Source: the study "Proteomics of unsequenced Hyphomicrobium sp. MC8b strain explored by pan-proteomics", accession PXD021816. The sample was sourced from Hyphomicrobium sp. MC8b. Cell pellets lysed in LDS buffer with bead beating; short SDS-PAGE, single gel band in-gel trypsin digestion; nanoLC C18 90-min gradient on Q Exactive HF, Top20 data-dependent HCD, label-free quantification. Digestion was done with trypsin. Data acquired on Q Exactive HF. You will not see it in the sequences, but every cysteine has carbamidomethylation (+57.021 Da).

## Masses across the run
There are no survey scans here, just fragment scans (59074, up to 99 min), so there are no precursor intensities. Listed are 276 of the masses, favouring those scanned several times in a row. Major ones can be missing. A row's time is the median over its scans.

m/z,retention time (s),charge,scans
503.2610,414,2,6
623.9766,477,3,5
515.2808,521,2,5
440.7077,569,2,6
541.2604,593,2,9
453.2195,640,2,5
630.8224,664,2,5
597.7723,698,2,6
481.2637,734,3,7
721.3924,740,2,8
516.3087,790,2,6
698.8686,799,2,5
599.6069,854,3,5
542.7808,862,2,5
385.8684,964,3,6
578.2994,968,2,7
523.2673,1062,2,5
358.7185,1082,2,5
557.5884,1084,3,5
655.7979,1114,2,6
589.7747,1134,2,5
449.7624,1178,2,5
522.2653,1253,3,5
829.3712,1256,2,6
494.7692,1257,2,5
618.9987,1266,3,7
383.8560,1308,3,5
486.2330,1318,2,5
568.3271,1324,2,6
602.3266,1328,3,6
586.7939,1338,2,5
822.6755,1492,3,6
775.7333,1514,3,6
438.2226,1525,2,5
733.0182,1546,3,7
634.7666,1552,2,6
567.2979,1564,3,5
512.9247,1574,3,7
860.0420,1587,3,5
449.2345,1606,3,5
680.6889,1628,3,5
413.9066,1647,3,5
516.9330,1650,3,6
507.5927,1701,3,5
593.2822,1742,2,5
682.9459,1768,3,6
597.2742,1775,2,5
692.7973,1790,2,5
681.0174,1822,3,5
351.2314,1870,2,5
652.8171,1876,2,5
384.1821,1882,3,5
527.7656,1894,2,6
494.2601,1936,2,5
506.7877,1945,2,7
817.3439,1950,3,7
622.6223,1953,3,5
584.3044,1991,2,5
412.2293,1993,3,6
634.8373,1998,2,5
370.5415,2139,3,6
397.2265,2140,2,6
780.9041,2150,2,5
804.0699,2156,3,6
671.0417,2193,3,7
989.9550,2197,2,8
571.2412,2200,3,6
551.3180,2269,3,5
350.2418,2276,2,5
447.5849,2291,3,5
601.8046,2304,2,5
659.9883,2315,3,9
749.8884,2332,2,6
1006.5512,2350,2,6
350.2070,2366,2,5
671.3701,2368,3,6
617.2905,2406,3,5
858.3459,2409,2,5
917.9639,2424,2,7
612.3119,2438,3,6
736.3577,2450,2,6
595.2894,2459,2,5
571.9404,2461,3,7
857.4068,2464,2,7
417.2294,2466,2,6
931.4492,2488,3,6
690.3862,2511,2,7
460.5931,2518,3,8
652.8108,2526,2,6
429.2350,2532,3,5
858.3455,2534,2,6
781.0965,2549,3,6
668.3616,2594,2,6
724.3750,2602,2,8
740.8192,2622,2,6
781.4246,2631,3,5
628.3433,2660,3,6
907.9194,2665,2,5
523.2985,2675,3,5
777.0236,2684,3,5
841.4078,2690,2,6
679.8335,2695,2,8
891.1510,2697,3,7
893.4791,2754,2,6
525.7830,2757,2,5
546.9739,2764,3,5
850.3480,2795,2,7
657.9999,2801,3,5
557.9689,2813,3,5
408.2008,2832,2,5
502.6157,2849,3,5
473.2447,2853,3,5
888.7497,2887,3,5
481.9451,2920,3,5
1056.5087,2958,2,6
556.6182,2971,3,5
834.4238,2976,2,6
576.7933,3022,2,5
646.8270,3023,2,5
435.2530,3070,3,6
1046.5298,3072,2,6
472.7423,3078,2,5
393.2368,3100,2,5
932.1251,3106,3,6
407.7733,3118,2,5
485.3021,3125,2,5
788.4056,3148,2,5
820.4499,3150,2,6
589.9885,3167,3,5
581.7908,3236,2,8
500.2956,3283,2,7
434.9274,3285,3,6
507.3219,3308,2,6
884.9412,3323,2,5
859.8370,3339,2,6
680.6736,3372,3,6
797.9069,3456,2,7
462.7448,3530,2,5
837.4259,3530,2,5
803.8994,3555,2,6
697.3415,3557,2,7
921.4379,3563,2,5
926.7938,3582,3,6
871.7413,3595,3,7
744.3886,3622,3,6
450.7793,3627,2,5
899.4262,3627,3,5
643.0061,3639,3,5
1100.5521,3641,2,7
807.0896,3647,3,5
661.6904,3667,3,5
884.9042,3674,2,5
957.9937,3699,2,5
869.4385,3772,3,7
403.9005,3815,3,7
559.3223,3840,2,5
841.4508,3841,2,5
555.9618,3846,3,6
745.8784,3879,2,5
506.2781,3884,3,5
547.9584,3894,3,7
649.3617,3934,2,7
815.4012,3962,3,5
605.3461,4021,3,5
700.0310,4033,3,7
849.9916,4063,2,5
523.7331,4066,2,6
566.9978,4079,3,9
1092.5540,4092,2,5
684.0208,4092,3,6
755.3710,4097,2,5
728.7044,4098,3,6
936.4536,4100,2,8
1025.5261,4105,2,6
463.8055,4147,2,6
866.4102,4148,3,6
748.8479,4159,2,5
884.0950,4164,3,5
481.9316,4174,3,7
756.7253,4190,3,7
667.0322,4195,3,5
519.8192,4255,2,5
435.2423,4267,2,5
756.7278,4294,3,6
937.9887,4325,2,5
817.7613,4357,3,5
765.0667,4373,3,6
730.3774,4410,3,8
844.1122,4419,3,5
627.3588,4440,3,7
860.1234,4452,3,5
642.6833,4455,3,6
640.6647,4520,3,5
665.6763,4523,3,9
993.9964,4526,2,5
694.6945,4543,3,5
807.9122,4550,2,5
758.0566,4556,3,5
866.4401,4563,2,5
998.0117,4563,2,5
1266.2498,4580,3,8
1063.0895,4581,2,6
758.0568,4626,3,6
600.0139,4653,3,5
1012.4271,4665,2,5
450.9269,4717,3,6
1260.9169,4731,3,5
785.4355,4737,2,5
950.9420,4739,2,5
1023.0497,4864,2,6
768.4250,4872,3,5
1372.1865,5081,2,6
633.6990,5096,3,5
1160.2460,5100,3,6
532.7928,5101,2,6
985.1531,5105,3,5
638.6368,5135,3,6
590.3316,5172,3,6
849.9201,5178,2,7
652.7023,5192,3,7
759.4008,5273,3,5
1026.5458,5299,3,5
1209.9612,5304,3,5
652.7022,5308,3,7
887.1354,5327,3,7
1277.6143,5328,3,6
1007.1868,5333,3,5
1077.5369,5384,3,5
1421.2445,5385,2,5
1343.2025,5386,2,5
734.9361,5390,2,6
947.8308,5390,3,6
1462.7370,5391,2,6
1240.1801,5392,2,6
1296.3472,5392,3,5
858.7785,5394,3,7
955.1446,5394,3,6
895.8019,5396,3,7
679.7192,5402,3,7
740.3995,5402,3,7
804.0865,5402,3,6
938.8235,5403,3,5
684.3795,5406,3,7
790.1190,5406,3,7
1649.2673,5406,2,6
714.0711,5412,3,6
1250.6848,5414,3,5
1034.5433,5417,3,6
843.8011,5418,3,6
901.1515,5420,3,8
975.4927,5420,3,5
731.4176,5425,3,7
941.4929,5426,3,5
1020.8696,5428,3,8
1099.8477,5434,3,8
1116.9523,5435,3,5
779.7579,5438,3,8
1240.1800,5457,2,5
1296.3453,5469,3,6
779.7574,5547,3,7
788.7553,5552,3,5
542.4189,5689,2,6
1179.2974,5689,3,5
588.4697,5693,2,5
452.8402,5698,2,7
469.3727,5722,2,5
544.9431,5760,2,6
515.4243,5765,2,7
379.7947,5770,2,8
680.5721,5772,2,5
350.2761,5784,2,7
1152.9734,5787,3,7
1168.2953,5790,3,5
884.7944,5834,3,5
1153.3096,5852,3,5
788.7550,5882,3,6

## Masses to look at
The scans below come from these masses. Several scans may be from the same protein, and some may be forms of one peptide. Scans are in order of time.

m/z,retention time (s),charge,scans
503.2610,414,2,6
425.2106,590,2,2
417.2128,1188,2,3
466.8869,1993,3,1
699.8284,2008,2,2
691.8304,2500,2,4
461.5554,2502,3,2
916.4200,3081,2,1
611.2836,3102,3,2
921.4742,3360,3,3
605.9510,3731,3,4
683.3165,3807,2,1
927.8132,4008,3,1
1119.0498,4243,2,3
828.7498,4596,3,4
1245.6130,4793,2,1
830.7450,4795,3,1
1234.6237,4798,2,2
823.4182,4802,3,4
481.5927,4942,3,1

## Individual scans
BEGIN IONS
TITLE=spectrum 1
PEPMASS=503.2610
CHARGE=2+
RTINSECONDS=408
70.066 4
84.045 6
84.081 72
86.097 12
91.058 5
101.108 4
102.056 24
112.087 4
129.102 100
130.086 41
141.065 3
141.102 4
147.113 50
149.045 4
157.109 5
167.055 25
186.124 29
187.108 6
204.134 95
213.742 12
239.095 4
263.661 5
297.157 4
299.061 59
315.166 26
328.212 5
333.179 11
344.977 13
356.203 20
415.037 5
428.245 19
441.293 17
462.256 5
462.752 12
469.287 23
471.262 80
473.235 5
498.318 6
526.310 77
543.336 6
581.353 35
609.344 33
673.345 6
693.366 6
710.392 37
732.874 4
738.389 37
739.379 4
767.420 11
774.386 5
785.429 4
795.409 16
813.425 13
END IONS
Marked peaks:
147.113,y1 +K
204.134,y2 +G
333.179,y3 +E
356.203,b4
469.287,b5 +L
526.310,b6 +G
263.661,b6++
673.345,b7 +M(+15.99)
129.102,y1-H2O
130.086,y1-NH3
186.124,y2-H2O
187.108,y2-NH3
315.166,y3-H2O
473.235,y5-CH4SO
774.386,y8-H2O
609.344,b7-CH4SO
738.389,b8-CH4SO
795.409,b9-CH4SO
328.212,a4
441.293,a5
498.318,a6
471.262,parent-CH4SO++
84.045,immonium E-H2O
84.081,immonium K-NH3
86.097,immonium L/I
101.108,immonium K
102.056,immonium E
112.087,immonium R-NH3
Leading candidate: RGAALGM(+15.99)EGK
Confidence: 99%
Protein: Beta-methylmalyl-CoA/L-malyl-CoA lyase (SAMN04488557_3113, A0A1I7NRV7, Hyphomicrobium facile)

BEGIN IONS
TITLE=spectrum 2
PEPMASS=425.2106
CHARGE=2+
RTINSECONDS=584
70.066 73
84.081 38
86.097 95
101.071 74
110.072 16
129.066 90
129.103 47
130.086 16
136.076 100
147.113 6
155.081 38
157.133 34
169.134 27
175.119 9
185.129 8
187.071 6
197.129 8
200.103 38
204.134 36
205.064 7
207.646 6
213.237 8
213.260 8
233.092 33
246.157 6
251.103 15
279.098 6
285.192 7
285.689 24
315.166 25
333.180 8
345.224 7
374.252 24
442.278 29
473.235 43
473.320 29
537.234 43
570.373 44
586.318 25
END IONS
Against scan 1, the neutral mass is about 156.10 Da lighter. Recurring here: that scan's y1, y2 and y3. Shifted by that mass: that scan's b4 to 200.103 (b3 here).
Marked peaks:
147.113,y1 +K
204.134,y2 +G
333.180,y3 +E
537.234,y5 +GM(+15.99)
129.066,b2 +GA
200.103,b3 +A
129.103,y1-H2O
130.086,y1-NH3
315.166,y3-H2O
473.235,y5-CH4SO
586.318,y6-CH4SO
101.071,a2
84.081,immonium K-NH3
86.097,immonium L/I
Leading candidate: GAALGM(+15.99)EGK
Confidence: 99%
Protein: Beta-methylmalyl-CoA/L-malyl-CoA lyase (SAMN04488557_3113, A0A1I7NRV7, Hyphomicrobium facile)

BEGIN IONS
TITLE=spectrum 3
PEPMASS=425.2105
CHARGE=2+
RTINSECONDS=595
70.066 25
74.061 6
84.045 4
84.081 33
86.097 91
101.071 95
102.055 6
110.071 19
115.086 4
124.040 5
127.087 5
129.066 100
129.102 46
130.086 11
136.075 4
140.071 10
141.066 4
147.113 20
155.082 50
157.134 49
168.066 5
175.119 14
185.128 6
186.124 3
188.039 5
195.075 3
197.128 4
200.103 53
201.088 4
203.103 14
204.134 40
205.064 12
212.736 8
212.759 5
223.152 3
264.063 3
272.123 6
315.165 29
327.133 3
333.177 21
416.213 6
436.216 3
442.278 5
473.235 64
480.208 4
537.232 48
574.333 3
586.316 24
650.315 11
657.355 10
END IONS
Same precursor as scan 2 and at about the same time. Shared peaks include scan 2's b2, b3, y1, y2, y3 and y5.
Marked peaks:
147.113,y1 +K
204.134,y2 +G
333.177,y3 +E
480.208,y4 +M(+15.99)
537.232,y5 +G
650.315,y6 +L
129.066,b2 +GA
200.103,b3 +A
129.102,y1-H2O
130.086,y1-NH3
186.124,y2-H2O
315.165,y3-H2O
416.213,y4-CH4SO
473.235,y5-CH4SO
586.316,y6-CH4SO
657.355,y7-CH4SO
101.071,a2
157.134,int AL-CO
185.128,int AL
205.064,int GM(+15.99)
84.045,immonium E-H2O
84.081,immonium K-NH3
86.097,immonium L/I
102.055,immonium E
Leading candidate: GAALGM(+15.99)EGK
Confidence: 99%
Protein: Beta-methylmalyl-CoA/L-malyl-CoA lyase (SAMN04488557_3113, A0A1I7NRV7, Hyphomicrobium facile)

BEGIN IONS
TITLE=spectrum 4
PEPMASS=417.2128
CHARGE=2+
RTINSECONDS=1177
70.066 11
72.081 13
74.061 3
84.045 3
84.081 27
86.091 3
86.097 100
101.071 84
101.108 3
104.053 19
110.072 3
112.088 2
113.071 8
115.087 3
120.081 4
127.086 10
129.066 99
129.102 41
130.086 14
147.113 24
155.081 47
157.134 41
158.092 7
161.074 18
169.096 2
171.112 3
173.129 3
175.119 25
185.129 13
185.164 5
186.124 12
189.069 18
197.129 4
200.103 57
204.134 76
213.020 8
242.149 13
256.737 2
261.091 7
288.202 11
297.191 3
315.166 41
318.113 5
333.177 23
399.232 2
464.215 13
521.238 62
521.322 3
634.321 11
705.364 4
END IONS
Against scan 3, the neutral mass is about 16.00 Da lighter. The peaks in common include scan 3's b2, b3, y1, y2 and y3. Moved by the same mass: that scan's y4 to 464.215, y5 to 521.238, y6 to 634.321.
Marked peaks:
147.113,y1 +K
204.134,y2 +G
333.177,y3 +E
464.215,y4 +M
521.238,y5 +G
634.321,y6 +L
705.364,y7 +A
129.066,b2 +GA
200.103,b3 +A
129.102,y1-H2O
130.086,y1-NH3
186.124,y2-H2O
315.166,y3-H2O
101.071,a2
157.134,int AL-CO
161.074,int GM-CO
171.112,int LG
185.129,int AL
189.069,int GM
242.149,int ALG
261.091,int ME
318.113,int GME
84.045,immonium E-H2O
84.081,immonium K-NH3
86.097,immonium L/I
101.108,immonium K
104.053,immonium M
Leading candidate: GAALGMEGK
Confidence: 99%
Protein: Beta-methylmalyl-CoA/L-malyl-CoA lyase (SAMN04488557_3113, A0A1I7NRV7, Hyphomicrobium facile)

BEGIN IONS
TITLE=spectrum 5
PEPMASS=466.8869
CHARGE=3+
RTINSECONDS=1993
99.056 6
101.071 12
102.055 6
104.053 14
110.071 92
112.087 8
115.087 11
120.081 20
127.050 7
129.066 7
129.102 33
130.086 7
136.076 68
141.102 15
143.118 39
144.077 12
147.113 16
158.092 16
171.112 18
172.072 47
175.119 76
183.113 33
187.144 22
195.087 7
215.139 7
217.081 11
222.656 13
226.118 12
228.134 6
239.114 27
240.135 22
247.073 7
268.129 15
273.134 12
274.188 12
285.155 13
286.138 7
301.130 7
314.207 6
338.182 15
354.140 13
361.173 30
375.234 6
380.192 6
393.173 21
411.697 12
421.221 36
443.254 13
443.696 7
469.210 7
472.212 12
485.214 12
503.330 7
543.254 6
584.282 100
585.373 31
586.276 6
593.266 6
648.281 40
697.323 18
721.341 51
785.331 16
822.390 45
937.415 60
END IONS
Marked peaks:
175.119,y1 +R
338.182,y2 +Y
485.214,y3 +M(+15.99)
648.281,y4 +Y
785.331,y5 +H
393.173,y5++
443.696,y6++ +T
228.134,b2 +IN
285.155,b3 +G
158.092,y1-NH3
421.221,y3-CH4SO
584.282,y4-CH4SO
721.341,y5-CH4SO
361.173,y5-CH4SO++
822.390,y6-CH4SO
411.697,y6-CH4SO++
937.415,y7-CH4SO
268.129,b3-NH3
286.138,int GLD
354.140,int DTH
104.053,immonium M
110.071,immonium H
112.087,immonium R-NH3
136.076,immonium Y
Leading candidate: INGLDTHYM(+15.99)YR
Confidence: 99%
Protein: Beta-methylmalyl-CoA/L-malyl-CoA lyase (SAMN04488557_3113, A0A1I7NRV7, Hyphomicrobium facile)

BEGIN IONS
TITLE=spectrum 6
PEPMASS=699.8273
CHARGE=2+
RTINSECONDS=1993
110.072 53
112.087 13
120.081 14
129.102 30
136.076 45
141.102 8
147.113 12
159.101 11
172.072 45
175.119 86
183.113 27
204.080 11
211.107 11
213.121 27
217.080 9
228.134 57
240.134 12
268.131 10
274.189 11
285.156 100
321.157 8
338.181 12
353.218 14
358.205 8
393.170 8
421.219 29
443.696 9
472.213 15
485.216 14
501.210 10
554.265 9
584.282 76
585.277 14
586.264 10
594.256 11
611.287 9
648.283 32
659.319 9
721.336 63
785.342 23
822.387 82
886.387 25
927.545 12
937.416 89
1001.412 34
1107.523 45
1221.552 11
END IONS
Same neutral mass as scan 5, in a different charge state and at about the same time. Shared peaks include scan 5's b3, y1, y2, y3, y4, y5, y5++ and y6++.
Marked peaks:
175.119,y1 +R
338.181,y2 +Y
485.216,y3 +M(+15.99)
648.283,y4 +Y
785.342,y5 +H
393.170,y5++
886.387,y6 +T
443.696,y6++
1001.412,y7 +D
501.210,y7++
586.264,y9++ +GL
228.134,b2 +IN
285.156,b3 +G
321.157,y2-NH3
421.219,y3-CH4SO
584.282,y4-CH4SO
721.336,y5-CH4SO
822.387,y6-CH4SO
937.416,y7-CH4SO
1107.523,y9-CH4SO
554.265,y9-CH4SO++
211.107,b2-NH3
268.131,b3-NH3
172.072,int NG
217.080,int DT
110.072,immonium H
112.087,immonium R-NH3
136.076,immonium Y
Leading candidate: INGLDTHYM(+15.99)YR
Confidence: 99%
Protein: Beta-methylmalyl-CoA/L-malyl-CoA lyase (SAMN04488557_3113, A0A1I7NRV7, Hyphomicrobium facile)

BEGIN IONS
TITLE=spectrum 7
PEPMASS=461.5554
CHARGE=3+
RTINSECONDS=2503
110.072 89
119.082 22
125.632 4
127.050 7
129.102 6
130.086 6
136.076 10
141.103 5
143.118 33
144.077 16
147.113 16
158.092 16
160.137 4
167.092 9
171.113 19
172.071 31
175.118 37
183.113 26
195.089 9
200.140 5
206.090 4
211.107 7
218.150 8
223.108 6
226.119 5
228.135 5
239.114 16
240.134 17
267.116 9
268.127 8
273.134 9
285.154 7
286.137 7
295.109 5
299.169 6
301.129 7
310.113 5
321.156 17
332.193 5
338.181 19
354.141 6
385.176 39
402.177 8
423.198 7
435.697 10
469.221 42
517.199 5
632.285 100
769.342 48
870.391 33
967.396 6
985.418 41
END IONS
Compared with scan 5, the neutral mass is about 15.99 Da lighter. The peaks in common include scan 5's b2, b3, y1 and y2. Moved by the same mass, divided by the ion's charge: that scan's y3 to 469.221, y4 to 632.285, y5 to 769.342, y5++ to 385.176, y6++ to 435.697.
Marked peaks:
175.118,y1 +R
338.181,y2 +Y
469.221,y3 +M
632.285,y4 +Y
769.342,y5 +H
385.176,y5++
870.391,y6 +T
435.697,y6++
985.418,y7 +D
228.135,b2 +IN
285.154,b3 +G
158.092,y1-NH3
321.156,y2-NH3
211.107,b2-NH3
268.127,b3-NH3
200.140,a2
143.118,int GL-CO
144.077,int NG-CO
171.113,int GL
172.071,int NG
239.114,int TH
267.116,int YM-CO
273.134,int HY-CO
286.137,int GLD
295.109,int YM
301.129,int HY
354.141,int DTH
402.177,int THY
517.199,int DTHY
110.072,immonium H
136.076,immonium Y
Leading candidate: INGLDTHYMYR
Confidence: 99%
Protein: Beta-methylmalyl-CoA/L-malyl-CoA lyase (SAMN04488557_3113, A0A1I7NRV7, Hyphomicrobium facile)

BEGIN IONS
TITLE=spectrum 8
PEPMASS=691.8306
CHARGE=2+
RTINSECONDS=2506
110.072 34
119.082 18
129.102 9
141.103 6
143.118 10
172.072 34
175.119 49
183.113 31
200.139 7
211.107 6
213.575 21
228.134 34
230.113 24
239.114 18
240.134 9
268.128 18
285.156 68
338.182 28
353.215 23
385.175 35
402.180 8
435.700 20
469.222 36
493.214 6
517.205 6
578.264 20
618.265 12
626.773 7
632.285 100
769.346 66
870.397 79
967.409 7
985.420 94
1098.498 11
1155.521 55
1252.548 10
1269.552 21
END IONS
Same neutral mass as scan 7, in a different charge state and at about the same time. Shared peaks include that scan's y2, y3, y4, y5, y5++, y6, y6++ and y7.
Marked peaks:
175.119,y1 +R
338.182,y2 +Y
469.222,y3 +M
632.285,y4 +Y
769.346,y5 +H
385.175,y5++
870.397,y6 +T
435.700,y6++
985.420,y7 +D
493.214,y7++
1098.498,y8 +L
1155.521,y9 +G
578.264,y9++
1269.552,y10 +N
228.134,b2 +IN
285.156,b3 +G
967.409,y7-H2O
1252.548,y10-NH3
626.773,y10-NH3++
211.107,b2-NH3
268.128,b3-NH3
200.139,a2
172.072,int NG
239.114,int TH
402.180,int THY
517.205,int DTHY
110.072,immonium H
Leading candidate: INGLDTHYMYR
Confidence: 99%
Protein: Beta-methylmalyl-CoA/L-malyl-CoA lyase (SAMN04488557_3113, A0A1I7NRV7, Hyphomicrobium facile)

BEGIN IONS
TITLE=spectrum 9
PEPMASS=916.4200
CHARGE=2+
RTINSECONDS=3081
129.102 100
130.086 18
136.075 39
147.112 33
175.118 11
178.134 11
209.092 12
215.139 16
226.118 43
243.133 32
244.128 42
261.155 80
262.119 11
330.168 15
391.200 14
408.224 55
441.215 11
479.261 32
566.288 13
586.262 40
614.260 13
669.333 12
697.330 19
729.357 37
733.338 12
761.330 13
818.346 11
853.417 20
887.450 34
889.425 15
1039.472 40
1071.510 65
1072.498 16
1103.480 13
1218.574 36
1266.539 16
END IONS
Marked peaks:
147.112,y1 +K
261.155,y2 +N
408.224,y3 +F
479.261,y4 +A
566.288,y5 +S
729.357,y6 +Y
1071.510,y10
1218.574,y11 +F
243.133,b2 +LE
330.168,b3 +S
614.260,b5 +M(+15.99)H
761.330,b6 +F
818.346,b7 +G
1103.480,b10 +VAD
1266.539,b11 +Y
129.102,y1-H2O
130.086,y1-NH3
244.128,y2-NH3
391.200,y3-NH3
697.330,b6-CH4SO
853.417,b8-CH4SO
215.139,a2
586.262,a5
733.338,a6
262.119,int FN
136.075,immonium Y
Leading candidate: LESM(+15.99)HFGVADYSAFNK
Confidence: 99%
Protein: Beta-methylmalyl-CoA/L-malyl-CoA lyase (SAMN04488557_3113, A0A1I7NRV7, Hyphomicrobium facile)

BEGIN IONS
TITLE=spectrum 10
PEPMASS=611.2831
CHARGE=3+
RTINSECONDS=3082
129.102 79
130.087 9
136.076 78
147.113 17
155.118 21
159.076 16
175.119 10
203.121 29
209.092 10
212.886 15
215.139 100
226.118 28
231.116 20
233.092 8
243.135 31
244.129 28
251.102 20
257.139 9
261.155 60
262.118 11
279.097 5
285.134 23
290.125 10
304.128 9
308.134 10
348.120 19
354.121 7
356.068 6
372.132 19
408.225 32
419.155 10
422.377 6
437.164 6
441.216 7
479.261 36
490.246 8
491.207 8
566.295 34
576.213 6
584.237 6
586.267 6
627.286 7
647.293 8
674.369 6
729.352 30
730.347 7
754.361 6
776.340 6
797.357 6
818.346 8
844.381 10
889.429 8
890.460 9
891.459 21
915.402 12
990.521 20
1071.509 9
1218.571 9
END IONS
The same neutral mass as scan 9, in a different charge state and at about the same time. Shared peaks include scan 9's y1, y2, y3, y4, y5, y6, y10 and y11.
Marked peaks:
147.113,y1 +K
261.155,y2 +N
408.225,y3 +F
479.261,y4 +A
566.295,y5 +S
729.352,y6 +Y
844.381,y7 +D
1071.509,y10 +GVA
1218.571,y11 +F
243.135,b2 +LE
818.346,b7
129.102,y1-H2O
130.087,y1-NH3
244.129,y2-NH3
215.139,a2
159.076,int SA
233.092,int YS-H2O
251.102,int YS
257.139,int HF-CO
262.118,int FN
279.097,int DY
285.134,int HF
354.121,int SM(+15.99)H-H2O
372.132,int SM(+15.99)H
437.164,int ADYS
136.076,immonium Y
Leading candidate: LESM(+15.99)HFGVADYSAFNK
Confidence: 99%
Protein: Beta-methylmalyl-CoA/L-malyl-CoA lyase (SAMN04488557_3113, A0A1I7NRV7, Hyphomicrobium facile)

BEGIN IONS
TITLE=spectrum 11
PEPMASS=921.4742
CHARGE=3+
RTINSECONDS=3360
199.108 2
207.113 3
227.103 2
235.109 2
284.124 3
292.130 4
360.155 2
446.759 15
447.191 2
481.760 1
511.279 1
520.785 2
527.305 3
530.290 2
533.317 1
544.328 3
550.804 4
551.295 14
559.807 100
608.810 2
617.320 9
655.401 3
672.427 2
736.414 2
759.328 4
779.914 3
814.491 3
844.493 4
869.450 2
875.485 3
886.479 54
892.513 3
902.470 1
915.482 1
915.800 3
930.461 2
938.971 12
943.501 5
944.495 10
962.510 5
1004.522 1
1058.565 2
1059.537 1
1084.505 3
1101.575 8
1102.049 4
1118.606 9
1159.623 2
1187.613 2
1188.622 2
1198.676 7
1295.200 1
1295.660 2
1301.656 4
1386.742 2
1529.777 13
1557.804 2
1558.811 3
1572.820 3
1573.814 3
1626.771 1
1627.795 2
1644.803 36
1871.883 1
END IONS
Marked peaks: nothing assigned
Leading candidate: unidentified

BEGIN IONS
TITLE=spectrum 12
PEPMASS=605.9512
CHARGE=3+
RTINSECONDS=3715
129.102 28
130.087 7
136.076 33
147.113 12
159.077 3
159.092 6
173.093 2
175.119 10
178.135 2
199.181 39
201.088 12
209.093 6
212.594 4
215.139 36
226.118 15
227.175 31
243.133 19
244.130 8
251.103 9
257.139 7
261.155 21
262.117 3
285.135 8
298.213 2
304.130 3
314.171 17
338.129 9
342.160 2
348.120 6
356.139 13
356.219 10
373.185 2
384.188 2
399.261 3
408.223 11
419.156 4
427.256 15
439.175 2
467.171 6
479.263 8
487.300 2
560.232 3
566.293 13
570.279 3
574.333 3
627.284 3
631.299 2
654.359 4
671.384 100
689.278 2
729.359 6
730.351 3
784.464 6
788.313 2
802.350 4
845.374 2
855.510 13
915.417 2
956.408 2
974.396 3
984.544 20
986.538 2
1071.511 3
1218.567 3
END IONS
Relative to scan 9, this peptide measures about 15.99 Da lighter. Recurring here: scan 9's y1, y2, y3, y4, y5, y6, y10 and y11. Moved by the same mass: that scan's b7 to 802.350.
Marked peaks:
147.113,y1 +K
261.155,y2 +N
408.223,y3 +F
479.263,y4 +A
566.293,y5 +S
729.359,y6 +Y
915.417,y8 +AD
1071.511,y10 +GV
1218.567,y11 +F
243.133,b2 +LE
802.350,b7
129.102,y1-H2O
130.087,y1-NH3
244.130,y2-NH3
215.139,a2
338.129,int SMH-H2O
348.120,int ESM
356.139,int SMH
136.076,immonium Y
Leading candidate: LESMHFGVADYSAFNK
Confidence: 99%
Protein: Beta-methylmalyl-CoA/L-malyl-CoA lyase (SAMN04488557_3113, A0A1I7NRV7, Hyphomicrobium facile)
Probable co-eluting peptide: LLEAIPSAGALR, charge 2, m/z 605.86; its peaks: y1 175.119, b2 227.175, b3 356.219, b4 427.256, y5 487.300, y6 574.333, y7 671.384, y8 784.464, y10 984.544

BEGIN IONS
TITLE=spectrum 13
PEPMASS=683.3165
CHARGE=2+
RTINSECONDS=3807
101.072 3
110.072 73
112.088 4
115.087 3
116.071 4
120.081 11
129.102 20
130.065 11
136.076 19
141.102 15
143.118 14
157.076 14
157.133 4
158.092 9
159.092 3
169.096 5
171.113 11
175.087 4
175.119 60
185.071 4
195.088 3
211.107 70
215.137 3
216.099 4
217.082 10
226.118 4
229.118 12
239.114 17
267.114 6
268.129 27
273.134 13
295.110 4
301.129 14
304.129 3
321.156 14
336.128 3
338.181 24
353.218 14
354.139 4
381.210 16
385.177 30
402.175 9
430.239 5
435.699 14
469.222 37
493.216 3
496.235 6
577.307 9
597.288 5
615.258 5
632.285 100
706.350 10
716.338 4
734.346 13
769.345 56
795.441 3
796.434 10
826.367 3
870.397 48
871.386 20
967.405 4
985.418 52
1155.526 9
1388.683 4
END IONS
Compared with scan 7, this peptide measures about 17.03 Da lighter. Recurring here: that scan's y2, y3, y4, y5, y5++, y6, y6++ and y7. Shifted by that mass: that scan's b2 to 211.107, b3 to 268.129.
Marked peaks:
175.119,y1 +R
338.181,y2 +Y
469.222,y3 +M
632.285,y4 +Y
769.345,y5 +H
385.177,y5++
870.397,y6 +T
435.699,y6++
985.418,y7 +D
493.216,y7++
1155.526,y9 +GL
211.107,b2 +IN(-17.03)
268.129,b3 +G
381.210,b4 +L
496.235,b5 +D
597.288,b6 +T
734.346,b7 +H
158.092,y1-NH3
321.156,y2-NH3
615.258,y4-NH3
967.405,y7-H2O
716.338,b7-H2O
353.218,a4
706.350,a7
143.118,int GL-CO
171.113,int GL
217.082,int DT
229.118,int LD
239.114,int TH
267.114,int YM-CO
273.134,int HY-CO
295.110,int YM
301.129,int HY
336.128,int DTH-H2O
354.139,int DTH
402.175,int THY
110.072,immonium H
112.088,immonium R-NH3
136.076,immonium Y
Leading candidate: IN(-17.03)GLDTHYMYR
Confidence: 75%
Protein: Beta-methylmalyl-CoA/L-malyl-CoA lyase (SAMN04488557_3113, A0A1I7NRV7, Hyphomicrobium facile), if the peptide is right

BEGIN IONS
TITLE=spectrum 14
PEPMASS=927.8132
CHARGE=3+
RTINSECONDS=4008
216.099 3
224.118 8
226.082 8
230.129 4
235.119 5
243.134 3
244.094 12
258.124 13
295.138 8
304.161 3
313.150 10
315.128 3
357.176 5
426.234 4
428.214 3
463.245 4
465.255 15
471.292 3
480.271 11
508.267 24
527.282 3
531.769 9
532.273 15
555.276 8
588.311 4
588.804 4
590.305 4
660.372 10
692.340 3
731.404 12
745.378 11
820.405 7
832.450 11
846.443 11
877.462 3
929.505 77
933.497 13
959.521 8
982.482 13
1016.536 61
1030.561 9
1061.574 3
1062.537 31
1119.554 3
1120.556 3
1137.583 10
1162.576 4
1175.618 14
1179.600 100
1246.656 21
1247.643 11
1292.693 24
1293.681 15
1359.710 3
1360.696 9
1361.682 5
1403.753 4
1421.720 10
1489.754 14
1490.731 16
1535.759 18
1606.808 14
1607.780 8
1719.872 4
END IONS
Marked peaks: nothing assigned
Leading candidate: unassigned

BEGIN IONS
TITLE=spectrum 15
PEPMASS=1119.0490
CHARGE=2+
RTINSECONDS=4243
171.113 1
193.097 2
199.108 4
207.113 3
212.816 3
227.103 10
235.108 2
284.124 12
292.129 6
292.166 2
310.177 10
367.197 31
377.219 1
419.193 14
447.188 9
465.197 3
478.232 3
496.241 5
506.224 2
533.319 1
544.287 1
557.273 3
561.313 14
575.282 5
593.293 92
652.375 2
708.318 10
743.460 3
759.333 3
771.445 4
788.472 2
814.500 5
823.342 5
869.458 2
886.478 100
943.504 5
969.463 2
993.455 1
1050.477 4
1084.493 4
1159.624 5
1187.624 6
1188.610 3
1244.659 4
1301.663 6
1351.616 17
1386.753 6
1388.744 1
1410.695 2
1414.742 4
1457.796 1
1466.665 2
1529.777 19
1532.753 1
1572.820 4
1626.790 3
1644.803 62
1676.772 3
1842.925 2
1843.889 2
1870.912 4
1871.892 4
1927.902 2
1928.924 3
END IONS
Marked peaks: nothing assigned
Leading candidate: no peptide assigned

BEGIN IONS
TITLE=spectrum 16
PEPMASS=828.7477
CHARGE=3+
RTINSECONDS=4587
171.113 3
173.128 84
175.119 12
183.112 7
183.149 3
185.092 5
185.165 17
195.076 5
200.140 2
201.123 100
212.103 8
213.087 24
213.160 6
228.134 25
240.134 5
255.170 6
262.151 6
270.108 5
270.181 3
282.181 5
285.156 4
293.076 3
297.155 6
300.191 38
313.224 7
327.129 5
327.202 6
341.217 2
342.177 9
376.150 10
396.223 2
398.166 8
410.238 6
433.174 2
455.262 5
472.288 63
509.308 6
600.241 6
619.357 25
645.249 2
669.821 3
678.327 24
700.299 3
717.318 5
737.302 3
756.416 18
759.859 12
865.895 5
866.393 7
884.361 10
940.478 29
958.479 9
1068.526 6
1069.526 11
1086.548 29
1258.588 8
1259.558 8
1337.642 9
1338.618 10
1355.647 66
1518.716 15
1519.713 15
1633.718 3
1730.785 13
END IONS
Marked peaks:
175.119,y1 +R
262.151,y2 +S
472.288,y4 +PL
619.357,y5 +F
756.416,y6 +H
958.479,y7 +W(+15.99)
1086.548,y8 +Q
1258.588,y10 +GD
1355.647,y11 +P
678.327,y11++
1518.716,y12 +Y
759.859,y12++
1633.718,y13 +D
1730.785,y14 +P
865.895,y14++
201.123,b2 +TV
300.191,b3 +V
455.262,y4-NH3
228.134,y4-NH3++
940.478,y7-H2O
1068.526,y8-H2O
1069.526,y8-NH3
1337.642,y11-H2O
1338.618,y11-NH3
669.821,y11-NH3++
183.112,b2-H2O
282.181,b3-H2O
509.308,b6-H2O
173.128,a2
171.113,int IG
185.092,int PD-CO
185.165,int VI-CO
212.103,int NP
213.087,int PD
213.160,int VI
270.108,int PGD
270.181,int VIG
285.156,int GLN
327.129,int NPD
327.202,int VIGG
341.217,int IGGL
342.177,int GGLN
376.150,int PDY
398.166,int PGDQ
433.174,int DYPG
600.241,int PGDQW(+15.99)
645.249,int PDYPGD
737.302,int PGDQW(+15.99)H
866.393,y14++ isotope
1519.713,y12 isotope
Leading candidate: TVVIGGLNPDYPGDQW(+15.99)HFPLSR
Confidence: 90%
Protein: Beta-methylmalyl-CoA/L-malyl-CoA lyase (SAMN04488557_3113, A0A1I7NRV7, Hyphomicrobium facile)

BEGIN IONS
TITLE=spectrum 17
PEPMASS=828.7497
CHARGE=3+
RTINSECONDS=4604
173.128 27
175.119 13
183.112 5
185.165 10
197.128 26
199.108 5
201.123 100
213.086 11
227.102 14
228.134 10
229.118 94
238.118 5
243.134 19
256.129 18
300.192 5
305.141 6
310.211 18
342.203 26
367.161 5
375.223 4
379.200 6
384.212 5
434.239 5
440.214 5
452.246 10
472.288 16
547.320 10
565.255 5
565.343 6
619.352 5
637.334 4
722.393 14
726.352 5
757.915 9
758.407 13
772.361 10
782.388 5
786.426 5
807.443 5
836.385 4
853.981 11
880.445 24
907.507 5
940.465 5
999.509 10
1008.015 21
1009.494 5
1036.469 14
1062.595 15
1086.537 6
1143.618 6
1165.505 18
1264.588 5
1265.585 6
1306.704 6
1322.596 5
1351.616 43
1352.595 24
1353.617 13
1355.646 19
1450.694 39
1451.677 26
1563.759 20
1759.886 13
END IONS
Marked peaks:
175.119,y1 +R
472.288,y4 +PLS
619.352,y5 +F
1086.537,y8 +QW(+15.99)H
1355.646,y11 +PGD
201.123,b2 +TV
300.192,b3 +V
228.134,y4-NH3++
183.112,b2-H2O
173.128,a2
440.214,int LNPD
Leading candidate: TVVIGGLNPDYPGDQW(+15.99)HFPLSR
Confidence: 15%
Lower-ranked matches: TVVIGGLNPDYP(+15.99)GDQWHFPLSR - 10%; TVVIGGLNPDYPGDQWH(+15.99)FPLSR - 10%
The peaks do not settle the modification site.
Protein: Beta-methylmalyl-CoA/L-malyl-CoA lyase (SAMN04488557_3113, A0A1I7NRV7, Hyphomicrobium facile), if the peptide is right

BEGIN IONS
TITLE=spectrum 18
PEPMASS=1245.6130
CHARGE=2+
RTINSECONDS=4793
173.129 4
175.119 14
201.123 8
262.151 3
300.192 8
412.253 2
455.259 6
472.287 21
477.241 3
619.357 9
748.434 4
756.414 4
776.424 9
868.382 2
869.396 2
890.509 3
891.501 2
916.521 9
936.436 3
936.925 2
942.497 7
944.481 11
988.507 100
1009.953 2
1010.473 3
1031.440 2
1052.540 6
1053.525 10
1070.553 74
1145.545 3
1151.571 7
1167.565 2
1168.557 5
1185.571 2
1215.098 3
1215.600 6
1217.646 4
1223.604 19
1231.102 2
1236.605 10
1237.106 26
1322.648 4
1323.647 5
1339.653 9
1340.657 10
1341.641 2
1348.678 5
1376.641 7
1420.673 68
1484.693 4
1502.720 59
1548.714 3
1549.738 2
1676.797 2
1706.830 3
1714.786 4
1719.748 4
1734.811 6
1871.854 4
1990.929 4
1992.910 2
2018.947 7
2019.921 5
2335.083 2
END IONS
Marked peaks: nothing assigned
Leading candidate: unidentified

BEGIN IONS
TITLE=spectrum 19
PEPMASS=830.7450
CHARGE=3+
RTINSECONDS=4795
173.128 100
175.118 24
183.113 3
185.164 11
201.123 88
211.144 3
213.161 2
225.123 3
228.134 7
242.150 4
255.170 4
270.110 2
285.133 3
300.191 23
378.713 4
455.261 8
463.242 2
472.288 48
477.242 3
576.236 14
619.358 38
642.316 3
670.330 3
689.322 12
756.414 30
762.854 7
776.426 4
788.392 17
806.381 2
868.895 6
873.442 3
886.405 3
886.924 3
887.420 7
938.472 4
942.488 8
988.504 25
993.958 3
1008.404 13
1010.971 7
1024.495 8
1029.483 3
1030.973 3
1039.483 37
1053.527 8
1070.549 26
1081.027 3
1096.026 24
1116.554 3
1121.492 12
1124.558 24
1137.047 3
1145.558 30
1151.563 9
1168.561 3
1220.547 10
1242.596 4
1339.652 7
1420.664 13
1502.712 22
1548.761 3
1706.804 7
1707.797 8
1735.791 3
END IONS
Against scan 16, this peptide measures about 5.99 Da heavier. Recurring here: that scan's b2, b3, y1, y4, y5 and y6. Moved by the same mass, divided by the ion's charge: that scan's y14++ to 868.895.
Marked peaks:
175.118,y1 +R
472.288,y4 +PLS
619.358,y5 +F
756.414,y6 +H
378.713,y6++
942.488,y7 +W
1070.549,y8 +Q
1242.596,y10 +GD
1339.652,y11 +P
670.330,y11++
1502.712,y12 +Y
868.895,y14++ +PD(+21.98)
1010.971,y17++ +GLN
1039.483,y18++ +G
1096.026,y19++ +I
1145.558,y20++ +V
201.123,b2 +TV
300.191,b3 +V
988.504,b10
1151.563,b11 +Y
1420.664,b14 +PGD
455.261,y4-NH3
228.134,y4-NH3++
463.242,y7-NH3++
1053.527,y8-NH3
1168.561,y9-NH3
1030.973,y18-NH3++
1137.047,y20-NH3++
183.113,b2-H2O
173.128,a2
185.164,int VI-CO
211.144,int PL
213.161,int VI
270.110,int PGD
285.133,int HF
Leading candidate: TVVIGGLNPDYPGDQWHFPLSR + a sodium ion in place of a proton (+21.982 Da) (site open)
Confidence: 90%
Protein: Beta-methylmalyl-CoA/L-malyl-CoA lyase (SAMN04488557_3113, A0A1I7NRV7, Hyphomicrobium facile)

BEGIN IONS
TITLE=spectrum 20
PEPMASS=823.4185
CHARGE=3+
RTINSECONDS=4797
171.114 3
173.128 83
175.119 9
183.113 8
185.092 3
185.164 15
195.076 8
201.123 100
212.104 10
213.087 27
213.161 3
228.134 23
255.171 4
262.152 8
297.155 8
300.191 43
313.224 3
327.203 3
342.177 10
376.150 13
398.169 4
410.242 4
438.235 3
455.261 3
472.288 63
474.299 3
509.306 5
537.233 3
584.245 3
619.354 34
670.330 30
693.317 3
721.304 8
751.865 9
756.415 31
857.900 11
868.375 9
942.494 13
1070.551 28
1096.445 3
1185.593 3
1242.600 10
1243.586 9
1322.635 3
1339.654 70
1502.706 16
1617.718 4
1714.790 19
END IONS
Relative to scan 16, the neutral mass is about 15.99 Da lighter. The peaks in common include that scan's b2, b3, y1, y2, y4, y5 and y6. Shifted by that mass, divided by the ion's charge: that scan's y7 to 942.494, y8 to 1070.551, y10 to 1242.600, y11 to 1339.654, y11++ to 670.330.
Marked peaks:
175.119,y1 +R
262.152,y2 +S
472.288,y4 +PL
619.354,y5 +F
756.415,y6 +H
942.494,y7 +W
1070.551,y8 +Q
1242.600,y10 +GD
1339.654,y11 +P
670.330,y11++
1502.706,y12 +Y
751.865,y12++
1714.790,y14 +PD
857.900,y14++
201.123,b2 +TV
300.191,b3 +V
455.261,y4-NH3
228.134,y4-NH3++
1322.635,y11-NH3
183.113,b2-H2O
509.306,b6-H2O
173.128,a2
171.114,int IG
185.092,int PD-CO
185.164,int VI-CO
212.104,int NP
213.087,int PD
213.161,int VI
327.203,int VIGG
342.177,int GGLN
376.150,int PDY
398.169,int PGDQ
584.245,int PGDQW
721.304,int PGDQWH
Leading candidate: TVVIGGLNPDYPGDQWHFPLSR
Confidence: 99%
Protein: Beta-methylmalyl-CoA/L-malyl-CoA lyase (SAMN04488557_3113, A0A1I7NRV7, Hyphomicrobium facile)

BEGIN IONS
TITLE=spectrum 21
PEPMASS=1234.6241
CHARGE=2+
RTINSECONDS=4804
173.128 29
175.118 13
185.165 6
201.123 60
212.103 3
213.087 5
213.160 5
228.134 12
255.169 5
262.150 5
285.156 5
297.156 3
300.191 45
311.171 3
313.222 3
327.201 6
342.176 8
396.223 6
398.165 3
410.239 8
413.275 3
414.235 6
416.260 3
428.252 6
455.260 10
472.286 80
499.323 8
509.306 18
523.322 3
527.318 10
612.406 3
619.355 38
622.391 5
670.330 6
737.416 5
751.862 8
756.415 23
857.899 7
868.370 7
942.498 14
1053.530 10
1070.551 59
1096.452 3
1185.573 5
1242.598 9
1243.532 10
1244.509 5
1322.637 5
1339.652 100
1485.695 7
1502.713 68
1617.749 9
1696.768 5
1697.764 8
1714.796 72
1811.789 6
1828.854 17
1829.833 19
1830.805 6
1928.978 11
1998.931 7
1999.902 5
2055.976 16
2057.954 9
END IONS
The same neutral mass as scan 20, at another charge and at about the same time. Recurring here: scan 20's y8, y10, y11, y11++, y12, y12++, y14 and y14++.
Marked peaks:
175.118,y1 +R
262.150,y2 +S
472.286,y4 +PL
619.355,y5 +F
756.415,y6 +H
942.498,y7 +W
1070.551,y8 +Q
1185.573,y9 +D
1242.598,y10 +G
1339.652,y11 +P
670.330,y11++
1502.713,y12 +Y
751.862,y12++
1617.749,y13 +D
1714.796,y14 +P
857.899,y14++
1998.931,y17 +GLN
2055.976,y18 +G
201.123,b2 +TV
300.191,b3 +V
413.275,b4 +I
527.318,b6 +GG
455.260,y4-NH3
1053.530,y8-NH3
1322.637,y11-NH3
1485.695,y12-NH3
1697.764,y14-NH3
509.306,b6-H2O
622.391,b7-H2O
737.416,b8-NH3
173.128,a2
499.323,a6
185.165,int VI-CO
212.103,int NP
213.087,int PD
213.160,int VI
228.134,int LN
285.156,int GLN
327.201,int VIGG
342.176,int GGLN
398.165,int PGDQ
Leading candidate: TVVIGGLNPDYPGDQWHFPLSR
Confidence: 99%
Protein: Beta-methylmalyl-CoA/L-malyl-CoA lyase (SAMN04488557_3113, A0A1I7NRV7, Hyphomicrobium facile)

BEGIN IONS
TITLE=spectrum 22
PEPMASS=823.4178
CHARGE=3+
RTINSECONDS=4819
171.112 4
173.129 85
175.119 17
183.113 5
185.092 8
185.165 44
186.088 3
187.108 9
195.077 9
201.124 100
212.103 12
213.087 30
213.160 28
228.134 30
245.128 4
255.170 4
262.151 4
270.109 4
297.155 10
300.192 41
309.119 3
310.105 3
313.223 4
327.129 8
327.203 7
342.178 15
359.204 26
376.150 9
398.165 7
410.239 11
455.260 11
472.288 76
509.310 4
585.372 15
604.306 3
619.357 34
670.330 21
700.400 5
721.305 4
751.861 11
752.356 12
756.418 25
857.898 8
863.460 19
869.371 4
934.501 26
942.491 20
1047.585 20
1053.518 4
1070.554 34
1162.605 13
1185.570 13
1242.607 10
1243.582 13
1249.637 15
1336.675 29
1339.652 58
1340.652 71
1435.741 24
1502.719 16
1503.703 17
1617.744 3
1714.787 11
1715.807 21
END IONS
Same neutral mass as scan 21, in a different charge state and at about the same time. The peaks in common include scan 21's y10, y11, y11++, y12, y12++, y13, y14 and y14++.
Marked peaks:
175.119,y1 +R
262.151,y2 +S
472.288,y4 +PL
619.357,y5 +F
756.418,y6 +H
942.491,y7 +W
1070.554,y8 +Q
1185.570,y9 +D
1242.607,y10 +G
1339.652,y11 +P
670.330,y11++
1502.719,y12 +Y
751.861,y12++
1617.744,y13 +D
1714.787,y14 +P
857.898,y14++
201.124,b2 +TV
300.192,b3 +V
245.128,y2-NH3
455.260,y4-NH3
228.134,y4-NH3++
1053.518,y8-NH3
183.113,b2-H2O
509.310,b6-H2O
173.129,a2
171.112,int IG
185.092,int PD-CO
185.165,int VI-CO
212.103,int NP
213.087,int PD
213.160,int VI
270.109,int PGD
327.129,int NPD
327.203,int VIGG
342.178,int GGLN
376.150,int PDY
398.165,int PGDQ
721.305,int PGDQWH
752.356,y12++ isotope
1340.652,y11 isotope
Leading candidate: TVVIGGLNPDYPGDQWHFPLSR
Confidence: 99%
Protein: Beta-methylmalyl-CoA/L-malyl-CoA lyase (SAMN04488557_3113, A0A1I7NRV7, Hyphomicrobium facile)

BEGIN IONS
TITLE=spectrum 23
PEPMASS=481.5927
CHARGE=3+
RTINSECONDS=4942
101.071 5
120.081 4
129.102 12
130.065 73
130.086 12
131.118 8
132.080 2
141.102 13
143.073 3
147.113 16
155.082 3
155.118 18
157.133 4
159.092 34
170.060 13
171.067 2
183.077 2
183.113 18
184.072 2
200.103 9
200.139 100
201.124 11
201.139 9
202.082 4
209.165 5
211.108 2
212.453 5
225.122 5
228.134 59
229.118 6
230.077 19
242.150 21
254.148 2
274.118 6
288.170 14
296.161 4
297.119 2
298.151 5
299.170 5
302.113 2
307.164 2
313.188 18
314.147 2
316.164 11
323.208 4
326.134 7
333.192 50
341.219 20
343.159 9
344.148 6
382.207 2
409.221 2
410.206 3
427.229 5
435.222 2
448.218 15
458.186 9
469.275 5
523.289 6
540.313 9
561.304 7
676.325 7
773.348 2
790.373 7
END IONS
Marked peaks:
147.113,y1 +K
333.192,y2 +W
448.218,y3 +D
561.304,y4 +L
676.325,y5 +D
790.373,y6 +N
228.134,b2 +NI
341.219,b3 +I
469.275,b4 +Q
540.313,b5 +A
129.102,y1-H2O
130.086,y1-NH3
316.164,y2-NH3
773.348,y6-NH3
211.108,b2-NH3
323.208,b3-H2O
523.289,b5-NH3
200.139,a2
200.103,int QA
201.124,int DL-CO
202.082,int ND-CO
229.118,int DL
230.077,int ND
242.150,int IQ
274.118,int DW-CO
299.170,int ALN
302.113,int DW
313.188,int IQA
343.159,int LND
344.148,int DLD
427.229,int QALN
458.186,int NDLD
101.071,immonium Q
159.092,immonium W
Leading candidate: NIIQALNDLDWK
Confidence: 99%
Protein: Beta-methylmalyl-CoA/L-malyl-CoA lyase (SAMN04488557_3113, A0A1I7NRV7, Hyphomicrobium facile)

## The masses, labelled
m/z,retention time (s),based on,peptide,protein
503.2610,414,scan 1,RGAALGM(+15.99)EGK,Beta-methylmalyl-CoA/L-malyl-CoA lyase (A0A1I7NRV7)
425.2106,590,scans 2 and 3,GAALGM(+15.99)EGK,Beta-methylmalyl-CoA/L-malyl-CoA lyase (A0A1I7NRV7)
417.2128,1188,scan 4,GAALGMEGK,Beta-methylmalyl-CoA/L-malyl-CoA lyase (A0A1I7NRV7)
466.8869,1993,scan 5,INGLDTHYM(+15.99)YR,Beta-methylmalyl-CoA/L-malyl-CoA lyase (A0A1I7NRV7)
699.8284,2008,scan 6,INGLDTHYM(+15.99)YR,Beta-methylmalyl-CoA/L-malyl-CoA lyase (A0A1I7NRV7)
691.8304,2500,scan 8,INGLDTHYMYR,Beta-methylmalyl-CoA/L-malyl-CoA lyase (A0A1I7NRV7)
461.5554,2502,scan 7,INGLDTHYMYR,Beta-methylmalyl-CoA/L-malyl-CoA lyase (A0A1I7NRV7)
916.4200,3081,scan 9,LESM(+15.99)HFGVADYSAFNK,Beta-methylmalyl-CoA/L-malyl-CoA lyase (A0A1I7NRV7)
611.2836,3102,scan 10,LESM(+15.99)HFGVADYSAFNK,Beta-methylmalyl-CoA/L-malyl-CoA lyase (A0A1I7NRV7)
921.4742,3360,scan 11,unlabelled,-
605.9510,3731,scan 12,LESMHFGVADYSAFNK,Beta-methylmalyl-CoA/L-malyl-CoA lyase (A0A1I7NRV7)
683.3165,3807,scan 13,IN(-17.03)GLDTHYMYR (uncertain),"Beta-methylmalyl-CoA/L-malyl-CoA lyase (A0A1I7NRV7), if the peptide is right"
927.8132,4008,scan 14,unlabelled,-
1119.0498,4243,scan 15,unlabelled,-
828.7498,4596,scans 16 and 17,TVVIGGLNPDYPGDQW(+15.99)HFPLSR,Beta-methylmalyl-CoA/L-malyl-CoA lyase (A0A1I7NRV7)
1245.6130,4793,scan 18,unlabelled,-
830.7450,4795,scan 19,"TVVIGGLNPDYPGDQWHFPLSR and a sodium ion in place of a proton (+21.982 Da), position not fixed by the fragments",Beta-methylmalyl-CoA/L-malyl-CoA lyase (A0A1I7NRV7)
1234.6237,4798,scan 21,TVVIGGLNPDYPGDQWHFPLSR,Beta-methylmalyl-CoA/L-malyl-CoA lyase (A0A1I7NRV7)
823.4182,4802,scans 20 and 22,TVVIGGLNPDYPGDQWHFPLSR,Beta-methylmalyl-CoA/L-malyl-CoA lyase (A0A1I7NRV7)
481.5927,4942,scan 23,NIIQALNDLDWK,Beta-methylmalyl-CoA/L-malyl-CoA lyase (A0A1I7NRV7)

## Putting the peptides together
- Scans 1, 2, 3, 4, 5, 6, 7, 8, 9, 10, 12, 16, 19, 20, 21, 22 and 23: 6 peptides of Beta-methylmalyl-CoA/L-malyl-CoA lyase (SAMN04488557_3113, A0A1I7NRV7, Hyphomicrobium facile). These scans cover residues 58-69, 79-89, 161-176, 179-200 and 232-241 of its 318 residues. Scans 13 and 17 may belong here too.